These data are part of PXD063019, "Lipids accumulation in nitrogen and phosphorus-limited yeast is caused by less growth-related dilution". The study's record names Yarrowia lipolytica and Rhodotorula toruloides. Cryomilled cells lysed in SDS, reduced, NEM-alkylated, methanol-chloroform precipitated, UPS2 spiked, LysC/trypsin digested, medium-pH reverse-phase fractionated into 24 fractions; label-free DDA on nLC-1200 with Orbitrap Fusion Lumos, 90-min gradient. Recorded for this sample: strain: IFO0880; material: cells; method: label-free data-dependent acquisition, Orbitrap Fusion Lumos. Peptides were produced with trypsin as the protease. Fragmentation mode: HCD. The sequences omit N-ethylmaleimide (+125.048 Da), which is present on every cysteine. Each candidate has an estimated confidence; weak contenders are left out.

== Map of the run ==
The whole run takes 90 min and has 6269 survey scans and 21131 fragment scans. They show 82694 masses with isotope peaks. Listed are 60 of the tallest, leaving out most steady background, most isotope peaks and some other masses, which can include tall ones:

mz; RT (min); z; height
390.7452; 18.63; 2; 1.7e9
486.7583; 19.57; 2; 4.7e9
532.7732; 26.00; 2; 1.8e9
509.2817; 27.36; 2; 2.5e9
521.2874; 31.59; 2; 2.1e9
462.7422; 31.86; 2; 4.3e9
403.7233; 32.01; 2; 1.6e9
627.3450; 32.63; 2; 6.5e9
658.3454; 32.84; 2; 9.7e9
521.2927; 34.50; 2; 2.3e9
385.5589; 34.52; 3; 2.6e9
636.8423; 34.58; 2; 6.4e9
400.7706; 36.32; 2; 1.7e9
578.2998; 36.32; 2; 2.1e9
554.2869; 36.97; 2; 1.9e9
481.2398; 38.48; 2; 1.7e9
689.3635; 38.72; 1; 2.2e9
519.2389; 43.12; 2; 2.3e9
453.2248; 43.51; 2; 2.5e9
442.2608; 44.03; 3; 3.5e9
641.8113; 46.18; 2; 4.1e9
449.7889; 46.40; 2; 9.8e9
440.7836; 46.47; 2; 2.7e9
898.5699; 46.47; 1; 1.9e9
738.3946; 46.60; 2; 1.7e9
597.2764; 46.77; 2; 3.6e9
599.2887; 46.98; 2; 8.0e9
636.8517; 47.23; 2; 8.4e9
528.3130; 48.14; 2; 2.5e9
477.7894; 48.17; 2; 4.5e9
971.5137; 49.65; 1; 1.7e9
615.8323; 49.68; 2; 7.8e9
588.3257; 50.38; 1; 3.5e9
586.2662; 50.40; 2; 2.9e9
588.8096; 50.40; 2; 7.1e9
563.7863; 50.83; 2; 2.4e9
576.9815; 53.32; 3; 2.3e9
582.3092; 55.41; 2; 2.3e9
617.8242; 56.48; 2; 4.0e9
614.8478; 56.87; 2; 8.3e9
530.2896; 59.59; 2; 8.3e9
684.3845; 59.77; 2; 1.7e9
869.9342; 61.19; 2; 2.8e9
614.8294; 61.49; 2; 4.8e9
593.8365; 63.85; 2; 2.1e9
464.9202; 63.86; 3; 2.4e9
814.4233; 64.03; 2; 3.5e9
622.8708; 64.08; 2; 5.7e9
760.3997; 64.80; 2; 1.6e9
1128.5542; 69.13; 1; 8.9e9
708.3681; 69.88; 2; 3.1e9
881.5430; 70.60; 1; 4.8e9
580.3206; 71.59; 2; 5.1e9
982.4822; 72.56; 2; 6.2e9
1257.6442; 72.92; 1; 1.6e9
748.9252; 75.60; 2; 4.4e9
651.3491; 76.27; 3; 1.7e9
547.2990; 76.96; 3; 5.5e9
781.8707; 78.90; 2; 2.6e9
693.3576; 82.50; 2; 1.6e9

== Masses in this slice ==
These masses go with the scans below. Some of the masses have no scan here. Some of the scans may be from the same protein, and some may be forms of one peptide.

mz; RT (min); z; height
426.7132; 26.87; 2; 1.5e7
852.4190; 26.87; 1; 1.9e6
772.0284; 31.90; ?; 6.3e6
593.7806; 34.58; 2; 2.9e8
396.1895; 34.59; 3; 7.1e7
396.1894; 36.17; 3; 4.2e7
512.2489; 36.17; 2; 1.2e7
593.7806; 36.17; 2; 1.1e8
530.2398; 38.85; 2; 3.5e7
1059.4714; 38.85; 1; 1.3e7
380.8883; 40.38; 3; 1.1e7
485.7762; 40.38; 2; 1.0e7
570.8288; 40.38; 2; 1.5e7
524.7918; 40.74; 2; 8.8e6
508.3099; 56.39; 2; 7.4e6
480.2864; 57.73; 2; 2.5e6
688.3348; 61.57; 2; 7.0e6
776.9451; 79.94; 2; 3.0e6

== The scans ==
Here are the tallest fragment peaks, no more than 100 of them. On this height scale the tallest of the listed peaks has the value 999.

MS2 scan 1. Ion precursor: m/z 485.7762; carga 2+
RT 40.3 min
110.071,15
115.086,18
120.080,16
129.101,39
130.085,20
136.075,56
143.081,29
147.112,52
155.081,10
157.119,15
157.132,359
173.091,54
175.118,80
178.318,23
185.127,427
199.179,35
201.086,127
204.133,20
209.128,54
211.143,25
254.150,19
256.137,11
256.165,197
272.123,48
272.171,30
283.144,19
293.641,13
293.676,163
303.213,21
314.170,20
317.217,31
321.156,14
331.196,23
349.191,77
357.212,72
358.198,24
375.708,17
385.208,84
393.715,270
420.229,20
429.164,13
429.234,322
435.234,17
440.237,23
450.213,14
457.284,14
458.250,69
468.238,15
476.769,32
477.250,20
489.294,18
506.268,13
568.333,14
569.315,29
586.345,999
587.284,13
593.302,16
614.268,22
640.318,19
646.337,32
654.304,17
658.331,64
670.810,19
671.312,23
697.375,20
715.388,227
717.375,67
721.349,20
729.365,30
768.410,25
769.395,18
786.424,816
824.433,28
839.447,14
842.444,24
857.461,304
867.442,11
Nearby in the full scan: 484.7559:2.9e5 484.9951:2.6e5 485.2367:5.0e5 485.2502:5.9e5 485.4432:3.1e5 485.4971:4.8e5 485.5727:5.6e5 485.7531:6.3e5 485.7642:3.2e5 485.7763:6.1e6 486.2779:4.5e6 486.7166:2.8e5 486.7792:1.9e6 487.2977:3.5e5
Candidate: LAAEPWRK, 0.99
Source protein: amidase (FGENESH: predicted gene_3.88, A0A0K3CF19)
What each peak is: 115.09 (internal AA-28) | 129.10 (y1-18) | 130.09 (y1-17) | 143.08 (internal AA) | 147.11 (y1) | 157.13 (a2) | 173.09 (internal AE-28) | 185.13 (b2) | 201.09 (internal AE) | 256.17 (b3) | 272.12 (internal AAE) | 293.68 (y4^2) | 303.21 (y2) | 349.19 (y5-18^2) | 357.21 (a4) | 358.20 (y5^2) | 385.21 (b4) | 393.72 (y6^2) | 420.23 (y7-18^2) | 429.23 (y7^2) | 440.24 (internal PWR) | 476.77 (parent-18^2) | 489.29 (y3) | 568.33 (y4-18) | 569.32 (y4-17) | 586.35 (y4) | 697.38 (y5-18) | 715.39 (y5) | 768.41 (y6-18) | 769.40 (y6-17) | 786.42 (y6) | 824.43 (b7) | 839.45 (y7-18) | 857.46 (y7)

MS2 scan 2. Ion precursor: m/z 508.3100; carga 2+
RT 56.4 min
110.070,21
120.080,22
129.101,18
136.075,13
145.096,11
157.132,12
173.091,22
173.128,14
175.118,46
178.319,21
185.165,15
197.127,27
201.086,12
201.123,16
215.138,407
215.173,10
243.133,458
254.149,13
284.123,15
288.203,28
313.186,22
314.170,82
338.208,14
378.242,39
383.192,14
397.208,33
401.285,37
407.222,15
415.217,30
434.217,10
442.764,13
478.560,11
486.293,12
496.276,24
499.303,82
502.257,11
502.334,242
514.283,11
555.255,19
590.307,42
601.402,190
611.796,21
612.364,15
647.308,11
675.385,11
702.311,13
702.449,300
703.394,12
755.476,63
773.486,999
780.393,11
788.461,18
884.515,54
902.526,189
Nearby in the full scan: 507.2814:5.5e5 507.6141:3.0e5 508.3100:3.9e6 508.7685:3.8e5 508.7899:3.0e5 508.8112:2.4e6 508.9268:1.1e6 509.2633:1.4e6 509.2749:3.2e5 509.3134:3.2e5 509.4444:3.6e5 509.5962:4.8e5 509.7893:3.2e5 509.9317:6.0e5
Candidate: LEATVTILR, 0.99
Source protein: General substrate transporter (FGENESH: predicted gene_3.255, A0A0K3CAN8)
What each peak is: 145.10 (internal AT-28) | 173.09 (internal AT) | 173.13 (internal TV-28) | 175.12 (y1) | 201.09 (internal EA) | 201.12 (internal TV) | 215.14 (a2) | 243.13 (b2) | 288.20 (y2) | 314.17 (b3) | 378.24 (y7-18^2) | 397.21 (b4-18) | 401.29 (y3) | 415.22 (b4) | 442.76 (y8-18^2) | 486.29 (a5) | 496.28 (b5-18) | 499.30 (parent-18^2) | 502.33 (y4) | 514.28 (b5) | 601.40 (y5) | 702.45 (y6) | 755.48 (y7-18) | 773.49 (y7) | 884.52 (y8-18) | 902.53 (y8)

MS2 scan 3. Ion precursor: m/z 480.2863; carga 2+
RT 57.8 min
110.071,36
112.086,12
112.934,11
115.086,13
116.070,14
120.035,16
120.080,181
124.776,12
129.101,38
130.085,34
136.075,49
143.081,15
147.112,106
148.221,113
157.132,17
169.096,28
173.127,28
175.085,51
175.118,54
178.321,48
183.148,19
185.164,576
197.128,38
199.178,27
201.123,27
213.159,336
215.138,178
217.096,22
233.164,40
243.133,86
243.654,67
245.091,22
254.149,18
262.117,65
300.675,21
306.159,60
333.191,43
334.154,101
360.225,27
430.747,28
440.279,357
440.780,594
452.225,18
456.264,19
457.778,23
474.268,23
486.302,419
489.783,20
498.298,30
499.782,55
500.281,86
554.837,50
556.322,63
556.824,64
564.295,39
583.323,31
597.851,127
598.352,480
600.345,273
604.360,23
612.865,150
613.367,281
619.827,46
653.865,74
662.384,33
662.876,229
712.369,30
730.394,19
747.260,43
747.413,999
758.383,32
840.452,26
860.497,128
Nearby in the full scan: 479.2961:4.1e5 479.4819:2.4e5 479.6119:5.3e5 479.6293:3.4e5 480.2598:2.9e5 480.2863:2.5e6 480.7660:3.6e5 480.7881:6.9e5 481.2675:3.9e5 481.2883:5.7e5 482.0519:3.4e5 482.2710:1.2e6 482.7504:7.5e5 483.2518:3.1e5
Candidate: VLFNPITR, 0.95
Source protein: L-ornithine N(5)-monooxygenase [NAD(P)H] (FGENESH: predicted gene_15.170, A0A0K3CPW6)
What each peak is: 112.09 (imm. R-17) | 120.08 (imm. F) | 175.12 (y1) | 185.16 (a2) | 197.13 (internal IT-18) | 213.16 (b2) | 215.14 (internal IT) | 243.65 (y4^2) | 262.12 (internal FN) | 300.68 (y5^2) | 360.23 (b3) | 430.75 (y7^2) | 456.26 (b4-18) | 474.27 (b4) | 486.30 (y4) | 583.32 (y5-17) | 600.35 (y5) | 730.39 (y6-17) | 747.41 (y6) | 860.50 (y7)

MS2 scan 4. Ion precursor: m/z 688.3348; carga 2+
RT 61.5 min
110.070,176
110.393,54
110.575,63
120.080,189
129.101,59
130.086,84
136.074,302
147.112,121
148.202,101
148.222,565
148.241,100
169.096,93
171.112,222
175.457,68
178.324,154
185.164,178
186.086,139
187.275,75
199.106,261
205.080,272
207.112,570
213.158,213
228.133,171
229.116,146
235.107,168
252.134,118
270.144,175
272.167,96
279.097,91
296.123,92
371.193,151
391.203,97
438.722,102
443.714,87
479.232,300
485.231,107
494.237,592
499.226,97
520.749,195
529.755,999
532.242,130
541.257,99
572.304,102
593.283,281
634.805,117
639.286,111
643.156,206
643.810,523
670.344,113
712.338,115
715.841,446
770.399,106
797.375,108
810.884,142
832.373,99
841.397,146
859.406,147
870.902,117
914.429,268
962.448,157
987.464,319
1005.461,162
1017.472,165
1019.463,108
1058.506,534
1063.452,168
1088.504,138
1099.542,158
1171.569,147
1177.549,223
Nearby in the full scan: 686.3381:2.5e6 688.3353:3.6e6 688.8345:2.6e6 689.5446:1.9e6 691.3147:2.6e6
Candidate: TPATFGHFQALDA, 0.99
Source protein: acetyl-CoA C-acetyltransferase (AAT19DRAFT_8678, A0A2T0AI07)
What each peak is: 110.07 (imm. H) | 120.08 (imm. F) | 169.10 (internal PA) | 171.11 (a2) | 199.11 (b2) | 205.08 (y2) | 229.12 (internal LD) | 252.13 (b3-18) | 270.14 (b3) | 371.19 (b4) | 485.23 (b9-18^2) | 494.24 (b9^2) | 520.75 (b10-18^2) | 529.76 (b10^2) | 634.81 (b12-18^2) | 643.81 (b12^2) | 712.34 (b7) | 841.40 (b8-18) | 859.41 (b8) | 987.46 (b9) | 1005.46 (y9) | 1058.51 (b10) | 1088.50 (y10-18) | 1171.57 (b11) | 1177.55 (y11)

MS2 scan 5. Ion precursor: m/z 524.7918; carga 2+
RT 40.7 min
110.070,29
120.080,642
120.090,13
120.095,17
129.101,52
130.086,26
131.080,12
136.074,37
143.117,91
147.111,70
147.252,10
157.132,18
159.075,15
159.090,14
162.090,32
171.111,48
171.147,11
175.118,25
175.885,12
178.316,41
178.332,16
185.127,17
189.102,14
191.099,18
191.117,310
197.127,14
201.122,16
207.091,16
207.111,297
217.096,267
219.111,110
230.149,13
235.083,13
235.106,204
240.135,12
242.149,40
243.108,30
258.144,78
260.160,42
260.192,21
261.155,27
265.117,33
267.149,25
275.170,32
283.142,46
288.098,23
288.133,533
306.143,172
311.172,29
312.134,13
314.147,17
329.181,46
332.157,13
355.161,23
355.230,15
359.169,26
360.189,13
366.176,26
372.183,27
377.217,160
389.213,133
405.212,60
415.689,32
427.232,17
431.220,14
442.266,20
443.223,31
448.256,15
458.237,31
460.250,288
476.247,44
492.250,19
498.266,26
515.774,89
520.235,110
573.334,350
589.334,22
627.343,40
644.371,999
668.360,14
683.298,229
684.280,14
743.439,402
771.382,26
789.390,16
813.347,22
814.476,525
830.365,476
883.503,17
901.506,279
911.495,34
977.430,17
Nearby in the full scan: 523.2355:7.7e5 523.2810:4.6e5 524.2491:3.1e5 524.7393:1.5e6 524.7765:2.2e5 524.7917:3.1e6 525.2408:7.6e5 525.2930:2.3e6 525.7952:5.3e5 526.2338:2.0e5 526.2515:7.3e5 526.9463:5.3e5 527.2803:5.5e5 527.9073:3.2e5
Candidate: FSAVAIANQK, 0.99
Source protein: acetyl-CoA C-acetyltransferase (AAT19DRAFT_8678, A0A2T0AI07)
What each peak is: 120.08 (imm. F) | 129.10 (y1-18) | 130.09 (y1-17) | 131.08 (internal SA-28) | 143.12 (internal AV-28) | 147.11 (y1) | 157.13 (internal AI-28) | 159.08 (internal SA) | 171.11 (internal AV) | 185.13 (internal AI) | 207.11 (a2) | 217.10 (b2-18) | 235.11 (b2) | 242.15 (internal AVA) | 243.11 (internal NQ) | 258.14 (y2-17) | 275.17 (y2) | 288.13 (b3-18) | 306.14 (b3) | 314.15 (internal ANQ) | 329.18 (internal SAVA) | 355.23 (internal AVAI) | 372.18 (y3-17) | 377.22 (a4) | 389.21 (y3) | 405.21 (b4) | 443.22 (y4-17) | 448.26 (a5) | 458.24 (b5-18) | 460.25 (y4) | 476.25 (b5) | 573.33 (y5) | 589.33 (b6) | 627.34 (y6-17) | 644.37 (y6) | 743.44 (y7) | 814.48 (y8) | 883.50 (y9-18) | 901.51 (y9)

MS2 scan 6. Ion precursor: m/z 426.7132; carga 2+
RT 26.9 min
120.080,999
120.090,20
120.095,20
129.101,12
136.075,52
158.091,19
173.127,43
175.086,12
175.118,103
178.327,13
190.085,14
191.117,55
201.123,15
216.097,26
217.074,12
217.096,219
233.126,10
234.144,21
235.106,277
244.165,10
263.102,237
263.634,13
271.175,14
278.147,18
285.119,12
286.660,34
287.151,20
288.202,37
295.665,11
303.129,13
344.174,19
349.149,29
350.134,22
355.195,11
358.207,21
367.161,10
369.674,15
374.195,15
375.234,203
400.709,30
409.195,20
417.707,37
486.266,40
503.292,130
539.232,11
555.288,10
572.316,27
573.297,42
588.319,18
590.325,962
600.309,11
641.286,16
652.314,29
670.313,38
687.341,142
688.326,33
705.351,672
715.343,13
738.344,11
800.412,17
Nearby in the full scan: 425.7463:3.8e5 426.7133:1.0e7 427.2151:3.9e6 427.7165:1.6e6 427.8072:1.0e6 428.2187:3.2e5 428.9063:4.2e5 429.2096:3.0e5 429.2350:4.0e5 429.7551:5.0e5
Candidate: FDSQSLR, 0.95
Source protein: L-ornithine N(5)-monooxygenase [NAD(P)H] (FGENESH: predicted gene_15.170, A0A0K3CPW6)
What each peak is: 120.08 (imm. F) | 158.09 (y1-17) | 173.13 (internal SL-28) | 175.12 (y1) | 201.12 (internal SL) | 216.10 (internal SQ) | 235.11 (a2) | 263.10 (b2) | 271.18 (y2-17) | 285.12 (internal SQS-18) | 286.66 (y5-18^2) | 287.15 (y5-17^2) | 288.20 (y2) | 295.67 (y5^2) | 303.13 (internal SQS) | 344.17 (y6-18^2) | 350.13 (b3) | 358.21 (y3-17) | 375.23 (y3) | 417.71 (parent-18^2) | 486.27 (y4-17) | 503.29 (y4) | 572.32 (y5-18) | 573.30 (y5-17) | 590.33 (y5) | 687.34 (y6-18) | 688.33 (y6-17) | 705.35 (y6)

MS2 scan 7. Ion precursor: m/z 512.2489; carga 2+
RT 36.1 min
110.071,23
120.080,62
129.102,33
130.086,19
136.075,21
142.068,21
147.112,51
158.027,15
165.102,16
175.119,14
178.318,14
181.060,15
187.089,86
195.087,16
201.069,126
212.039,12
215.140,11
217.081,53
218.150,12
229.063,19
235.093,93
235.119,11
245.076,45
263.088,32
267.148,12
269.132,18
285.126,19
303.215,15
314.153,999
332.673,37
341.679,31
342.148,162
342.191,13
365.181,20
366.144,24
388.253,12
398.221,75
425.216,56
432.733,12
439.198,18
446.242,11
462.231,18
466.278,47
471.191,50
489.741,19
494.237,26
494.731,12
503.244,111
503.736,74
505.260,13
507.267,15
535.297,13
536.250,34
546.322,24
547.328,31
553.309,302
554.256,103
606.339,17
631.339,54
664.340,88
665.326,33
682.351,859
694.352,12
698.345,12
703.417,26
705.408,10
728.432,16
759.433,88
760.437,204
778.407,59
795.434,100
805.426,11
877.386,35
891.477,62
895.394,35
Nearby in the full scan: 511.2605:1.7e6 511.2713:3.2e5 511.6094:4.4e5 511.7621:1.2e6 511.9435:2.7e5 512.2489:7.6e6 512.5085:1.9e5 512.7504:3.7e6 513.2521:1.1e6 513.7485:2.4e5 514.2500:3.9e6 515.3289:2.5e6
Candidate: CLESYRK, 0.99
Source protein: acetyl-CoA C-acetyltransferase (AAT19DRAFT_8678, A0A2T0AI07)
What each peak is: 129.10 (y1-18) | 130.09 (y1-17) | 136.08 (imm. Y) | 147.11 (y1) | 201.07 (a1) | 217.08 (internal ES) | 303.22 (y2) | 314.15 (a2) | 332.67 (y5-18^2) | 341.68 (y5^2) | 342.15 (b2) | 398.22 (y6^2) | 439.20 (b6^2) | 466.28 (y3) | 471.19 (b3) | 503.24 (parent-18^2) | 503.74 (parent-17^2) | 535.30 (y4-18) | 536.25 (internal ESYR) | 553.31 (y4) | 664.34 (y5-18) | 665.33 (y5-17) | 682.35 (y5) | 778.41 (y6-17) | 795.43 (y6) | 877.39 (b6)

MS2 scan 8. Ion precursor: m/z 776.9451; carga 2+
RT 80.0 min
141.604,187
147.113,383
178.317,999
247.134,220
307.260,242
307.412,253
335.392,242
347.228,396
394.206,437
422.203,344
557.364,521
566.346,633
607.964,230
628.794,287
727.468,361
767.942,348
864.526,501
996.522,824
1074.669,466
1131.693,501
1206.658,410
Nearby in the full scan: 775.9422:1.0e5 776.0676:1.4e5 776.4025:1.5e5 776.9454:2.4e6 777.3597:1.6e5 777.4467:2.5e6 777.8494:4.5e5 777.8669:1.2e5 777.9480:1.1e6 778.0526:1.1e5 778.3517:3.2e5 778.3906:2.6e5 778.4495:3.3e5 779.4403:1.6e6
Candidate: [Gln->pyro-Glu]-QGGPVGPLHGLPISLK, 0.90
Source protein: amidase (FGENESH: predicted gene_3.88, A0A0K3CF19)
What each peak is: 147.11 (y1) | 347.23 (y3) | 394.21 (a5) | 422.20 (b5) | 557.36 (y5) | 566.35 (y11^2) | 727.47 (y7) | 767.94 (parent-18^2) | 864.53 (y8) | 996.52 (b11) | 1074.67 (y10) | 1131.69 (y11) | 1206.66 (b13)

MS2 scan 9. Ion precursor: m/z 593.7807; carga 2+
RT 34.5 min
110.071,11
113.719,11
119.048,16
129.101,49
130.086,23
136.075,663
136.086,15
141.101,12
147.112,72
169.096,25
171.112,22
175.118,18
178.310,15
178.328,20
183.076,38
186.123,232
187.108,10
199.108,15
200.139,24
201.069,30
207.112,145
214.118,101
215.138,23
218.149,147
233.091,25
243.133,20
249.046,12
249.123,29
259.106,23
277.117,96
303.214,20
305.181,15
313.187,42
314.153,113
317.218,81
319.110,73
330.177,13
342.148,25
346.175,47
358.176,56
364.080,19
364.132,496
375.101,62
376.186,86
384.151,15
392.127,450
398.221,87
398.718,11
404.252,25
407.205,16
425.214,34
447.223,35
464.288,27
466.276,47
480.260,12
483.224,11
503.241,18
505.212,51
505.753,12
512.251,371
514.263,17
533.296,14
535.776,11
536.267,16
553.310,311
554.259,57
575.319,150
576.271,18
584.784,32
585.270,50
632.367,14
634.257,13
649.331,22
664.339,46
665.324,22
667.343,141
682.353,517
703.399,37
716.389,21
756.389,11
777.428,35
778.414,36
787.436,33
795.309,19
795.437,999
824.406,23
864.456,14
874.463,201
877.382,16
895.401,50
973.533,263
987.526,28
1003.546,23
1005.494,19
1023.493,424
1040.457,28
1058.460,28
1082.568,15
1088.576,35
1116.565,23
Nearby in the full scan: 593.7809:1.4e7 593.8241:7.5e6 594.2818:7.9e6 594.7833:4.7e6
Relative to scan 7, the neutral mass is about 163.06 Da heavier. Shared peaks include scan 7's y1, y2, y3, y4, y5, y6 and y6^2. Shifted by that mass: that scan's b2 to 505.21 (b3 here), b3 to 634.26 (b4 here), b6 to 1040.46 (b7 here).
Candidate: YCLESYRK, 0.99
Source protein: acetyl-CoA C-acetyltransferase (AAT19DRAFT_8678, A0A2T0AI07)
What each peak is: 129.10 (y1-18) | 130.09 (y1-17) | 136.08 (imm. Y) | 147.11 (y1) | 215.14 (internal LE-28) | 243.13 (internal LE) | 303.21 (y2) | 314.15 (internal CL-28) | 342.15 (internal CL) | 364.13 (a2) | 392.13 (b2) | 398.22 (y6^2) | 407.21 (internal SYR) | 466.28 (y3) | 503.24 (y7-18^2) | 505.21 (b3) | 512.25 (y7^2) | 553.31 (y4) | 585.27 (parent-17^2) | 634.26 (b4) | 664.34 (y5-18) | 665.32 (y5-17) | 682.35 (y5) | 777.43 (y6-18) | 778.41 (y6-17) | 795.44 (y6) | 1023.49 (y7) | 1040.46 (b7)

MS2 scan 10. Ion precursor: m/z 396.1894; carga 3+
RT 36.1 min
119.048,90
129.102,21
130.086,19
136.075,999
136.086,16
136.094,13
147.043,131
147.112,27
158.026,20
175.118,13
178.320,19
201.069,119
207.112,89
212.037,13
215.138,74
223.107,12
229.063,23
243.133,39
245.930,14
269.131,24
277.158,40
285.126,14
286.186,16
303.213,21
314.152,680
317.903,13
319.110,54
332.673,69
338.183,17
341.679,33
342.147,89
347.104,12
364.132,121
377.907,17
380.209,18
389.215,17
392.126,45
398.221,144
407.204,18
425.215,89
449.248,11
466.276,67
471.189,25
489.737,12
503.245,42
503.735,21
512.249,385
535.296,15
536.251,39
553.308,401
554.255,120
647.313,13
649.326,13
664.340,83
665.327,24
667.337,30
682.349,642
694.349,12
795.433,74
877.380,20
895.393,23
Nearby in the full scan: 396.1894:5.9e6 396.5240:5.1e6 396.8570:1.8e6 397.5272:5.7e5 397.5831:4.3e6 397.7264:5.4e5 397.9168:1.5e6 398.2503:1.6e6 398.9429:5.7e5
The same neutral mass as scan 9, at another charge, but 2 min later. The peaks in common include scan 9's y1, y2, y3, y4, y5, y6, y6^2 and y7^2.
Candidate: YCLESYRK, 0.99
Source protein: acetyl-CoA C-acetyltransferase (AAT19DRAFT_8678, A0A2T0AI07)
What each peak is: 129.10 (y1-18) | 130.09 (y1-17) | 136.08 (imm. Y) | 147.11 (y1) | 215.14 (internal LE-28) | 243.13 (internal LE) | 277.16 (y4^2) | 286.19 (y2-17) | 303.21 (y2) | 314.15 (internal CL-28) | 332.67 (y5-18^2) | 341.68 (y5^2) | 342.15 (internal CL) | 364.13 (a2) | 389.22 (y6-18^2) | 392.13 (b2) | 398.22 (y6^2) | 407.20 (internal SYR) | 449.25 (y3-17) | 466.28 (y3) | 471.19 (internal CLE) | 503.25 (y7-18^2) | 503.74 (y7-17^2) | 512.25 (y7^2) | 535.30 (y4-18) | 553.31 (y4) | 664.34 (y5-18) | 665.33 (y5-17) | 682.35 (y5) | 795.43 (y6)

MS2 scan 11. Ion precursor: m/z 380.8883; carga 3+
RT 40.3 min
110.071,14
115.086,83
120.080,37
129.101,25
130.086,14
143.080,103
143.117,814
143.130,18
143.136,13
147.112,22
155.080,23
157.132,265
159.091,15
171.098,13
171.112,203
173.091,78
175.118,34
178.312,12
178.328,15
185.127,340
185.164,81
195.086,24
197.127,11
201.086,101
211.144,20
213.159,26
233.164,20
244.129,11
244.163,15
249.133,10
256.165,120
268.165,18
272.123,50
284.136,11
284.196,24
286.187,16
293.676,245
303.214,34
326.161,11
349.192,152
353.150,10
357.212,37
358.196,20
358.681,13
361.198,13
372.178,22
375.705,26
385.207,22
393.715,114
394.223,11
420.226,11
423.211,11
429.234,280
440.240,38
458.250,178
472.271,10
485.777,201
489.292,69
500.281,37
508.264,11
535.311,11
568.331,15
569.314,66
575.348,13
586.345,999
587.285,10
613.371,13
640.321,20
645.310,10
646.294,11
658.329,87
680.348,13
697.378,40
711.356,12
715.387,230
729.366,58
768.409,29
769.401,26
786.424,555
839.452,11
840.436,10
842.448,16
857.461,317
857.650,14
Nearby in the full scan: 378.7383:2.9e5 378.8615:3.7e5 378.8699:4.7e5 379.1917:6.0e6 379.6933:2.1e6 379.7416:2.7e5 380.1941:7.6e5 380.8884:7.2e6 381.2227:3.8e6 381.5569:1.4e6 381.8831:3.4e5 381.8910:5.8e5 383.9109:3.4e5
Against scan 1, the neutral mass is about 170.11 Da heavier. The two peak together, so the shorter may have broken off the longer in the ion source. The peaks in common include scan 1's y4, y4^2, y5, y5^2, y6, y6^2, y7 and y7^2.
Candidate: AVLAAEPWRK, 0.99
Source protein: amidase (FGENESH: predicted gene_3.88, A0A0K3CF19)
What each peak is: 115.09 (internal AA-28) | 129.10 (y1-18) | 130.09 (y1-17) | 143.08 (internal AA) | 143.12 (a2) | 147.11 (y1) | 157.13 (internal LA-28) | 159.09 (imm. W) | 171.11 (b2) | 173.09 (internal AE-28) | 185.13 (internal LA) | 185.16 (internal VL-28) | 201.09 (internal AE) | 213.16 (internal VL) | 256.17 (internal LAA) | 272.12 (internal AAE) | 284.14 (internal PW) | 284.20 (b3) | 286.19 (y2-17) | 293.68 (y4^2) | 303.21 (y2) | 349.19 (y5-18^2) | 357.21 (y9^3) | 358.20 (y5^2) | 385.21 (internal LAAE) | 393.72 (y6^2) | 420.23 (y7-18^2) | 429.23 (y7^2) | 440.24 (internal PWR) | 472.27 (y3-17) | 485.78 (y8^2) | 489.29 (y3) | 535.31 (y9^2) | 568.33 (y4-18) | 569.31 (y4-17) | 586.35 (y4) | 697.38 (y5-18) | 715.39 (y5) | 768.41 (y6-18) | 769.40 (y6-17) | 786.42 (y6) | 839.45 (y7-18) | 840.44 (y7-17) | 857.46 (y7)

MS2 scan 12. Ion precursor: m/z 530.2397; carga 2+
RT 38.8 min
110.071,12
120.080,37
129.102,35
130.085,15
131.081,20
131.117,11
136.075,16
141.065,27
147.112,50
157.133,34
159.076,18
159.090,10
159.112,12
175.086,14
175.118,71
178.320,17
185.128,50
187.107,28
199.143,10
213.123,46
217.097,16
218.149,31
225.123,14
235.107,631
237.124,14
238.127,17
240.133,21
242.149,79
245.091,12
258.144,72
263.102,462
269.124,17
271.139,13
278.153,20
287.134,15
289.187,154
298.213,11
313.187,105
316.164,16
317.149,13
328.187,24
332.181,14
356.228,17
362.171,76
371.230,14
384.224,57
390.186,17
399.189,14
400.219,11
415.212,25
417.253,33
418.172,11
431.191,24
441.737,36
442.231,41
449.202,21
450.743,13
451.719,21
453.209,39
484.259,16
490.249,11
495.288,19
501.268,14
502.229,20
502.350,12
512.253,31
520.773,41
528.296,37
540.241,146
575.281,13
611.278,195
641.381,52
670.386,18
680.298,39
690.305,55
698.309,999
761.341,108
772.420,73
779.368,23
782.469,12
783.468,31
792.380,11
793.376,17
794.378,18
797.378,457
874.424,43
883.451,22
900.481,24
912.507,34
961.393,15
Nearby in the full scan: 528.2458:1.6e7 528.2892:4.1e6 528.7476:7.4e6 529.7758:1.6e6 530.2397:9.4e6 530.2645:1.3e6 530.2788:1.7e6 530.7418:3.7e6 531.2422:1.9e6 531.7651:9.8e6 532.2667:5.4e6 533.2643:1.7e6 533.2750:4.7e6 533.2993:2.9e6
Candidate: DFVSASYDR, 0.99
Source protein: DDB1- and CUL4-associated factor 13 (FGENESH: predicted gene_6.358, A0A0K3CGC4)
What each peak is: 120.08 (imm. F) | 136.08 (imm. Y) | 159.11 (internal VS-28) | 175.12 (y1) | 187.11 (internal VS) | 235.11 (a2) | 240.13 (internal VSA-18) | 245.09 (b2-18) | 258.14 (internal VSA) | 263.10 (b2) | 362.17 (b3) | 390.19 (y7-18^2) | 399.19 (y7^2) | 431.19 (b4-18) | 449.20 (b4) | 453.21 (y3) | 502.23 (b5-18) | 540.24 (y4) | 611.28 (y5) | 680.30 (y6-18) | 698.31 (y6) | 779.37 (y7-18) | 797.38 (y7)
Further peaks fit a co-eluting peptide: GTQMILHMK (2+, m/z 529.78): 147.11 (y1) | 159.08 (b2) | 278.15 (y2) | 287.13 (b3) | 415.21 (y3) | 418.17 (b4) | 528.30 (y4) | 641.38 (y5) | 772.42 (y6) | 900.48 (y7)

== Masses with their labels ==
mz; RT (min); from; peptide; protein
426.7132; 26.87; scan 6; FDSQSLR; L-ornithine N(5)-monooxygenase [NAD(P)H] (A0A0K3CPW6)
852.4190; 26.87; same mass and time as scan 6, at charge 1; FDSQSLR; L-ornithine N(5)-monooxygenase [NAD(P)H] (A0A0K3CPW6)
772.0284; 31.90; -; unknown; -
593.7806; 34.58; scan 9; YCLESYRK; acetyl-CoA C-acetyltransferase (A0A2T0AI07)
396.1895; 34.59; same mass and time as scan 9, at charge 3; YCLESYRK; acetyl-CoA C-acetyltransferase (A0A2T0AI07)
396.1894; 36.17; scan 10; YCLESYRK; acetyl-CoA C-acetyltransferase (A0A2T0AI07)
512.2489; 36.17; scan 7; CLESYRK; acetyl-CoA C-acetyltransferase (A0A2T0AI07)
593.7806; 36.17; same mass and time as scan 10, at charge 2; YCLESYRK; acetyl-CoA C-acetyltransferase (A0A2T0AI07)
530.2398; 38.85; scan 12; DFVSASYDR; DDB1- and CUL4-associated factor 13 (A0A0K3CGC4)
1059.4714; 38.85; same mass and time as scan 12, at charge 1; DFVSASYDR; DDB1- and CUL4-associated factor 13 (A0A0K3CGC4)
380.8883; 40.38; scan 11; AVLAAEPWRK; amidase (A0A0K3CF19)
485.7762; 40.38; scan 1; LAAEPWRK; amidase (A0A0K3CF19)
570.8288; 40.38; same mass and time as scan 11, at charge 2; AVLAAEPWRK; amidase (A0A0K3CF19)
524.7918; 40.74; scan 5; FSAVAIANQK; acetyl-CoA C-acetyltransferase (A0A2T0AI07)
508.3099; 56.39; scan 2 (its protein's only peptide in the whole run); LEATVTILR; General substrate transporter (A0A0K3CAN8) (rests on one peptide)
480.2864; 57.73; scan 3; VLFNPITR; L-ornithine N(5)-monooxygenase [NAD(P)H] (A0A0K3CPW6)
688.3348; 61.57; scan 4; TPATFGHFQALDA; acetyl-CoA C-acetyltransferase (A0A2T0AI07)
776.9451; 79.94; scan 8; [Gln->pyro-Glu]-QGGPVGPLHGLPISLK; amidase (A0A0K3CF19)

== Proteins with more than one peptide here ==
- Scans 1, 8 and 11: 3 peptides of amidase (FGENESH: predicted gene_3.88, A0A0K3CF19). These scans cover residues 118-133 and 287-296 of its 554 residues.
- Scans 3 and 6: 2 peptides of L-ornithine N(5)-monooxygenase [NAD(P)H] (FGENESH: predicted gene_15.170, A0A0K3CPW6). These scans cover residues 417-424 and 532-538 of its 635 residues.
- Scans 4, 5, 7, 9 and 10: 4 peptides of acetyl-CoA C-acetyltransferase (AAT19DRAFT_8678, A0A2T0AI07). These scans cover residues 195-207, 243-250 and 383-392 of its 454 residues.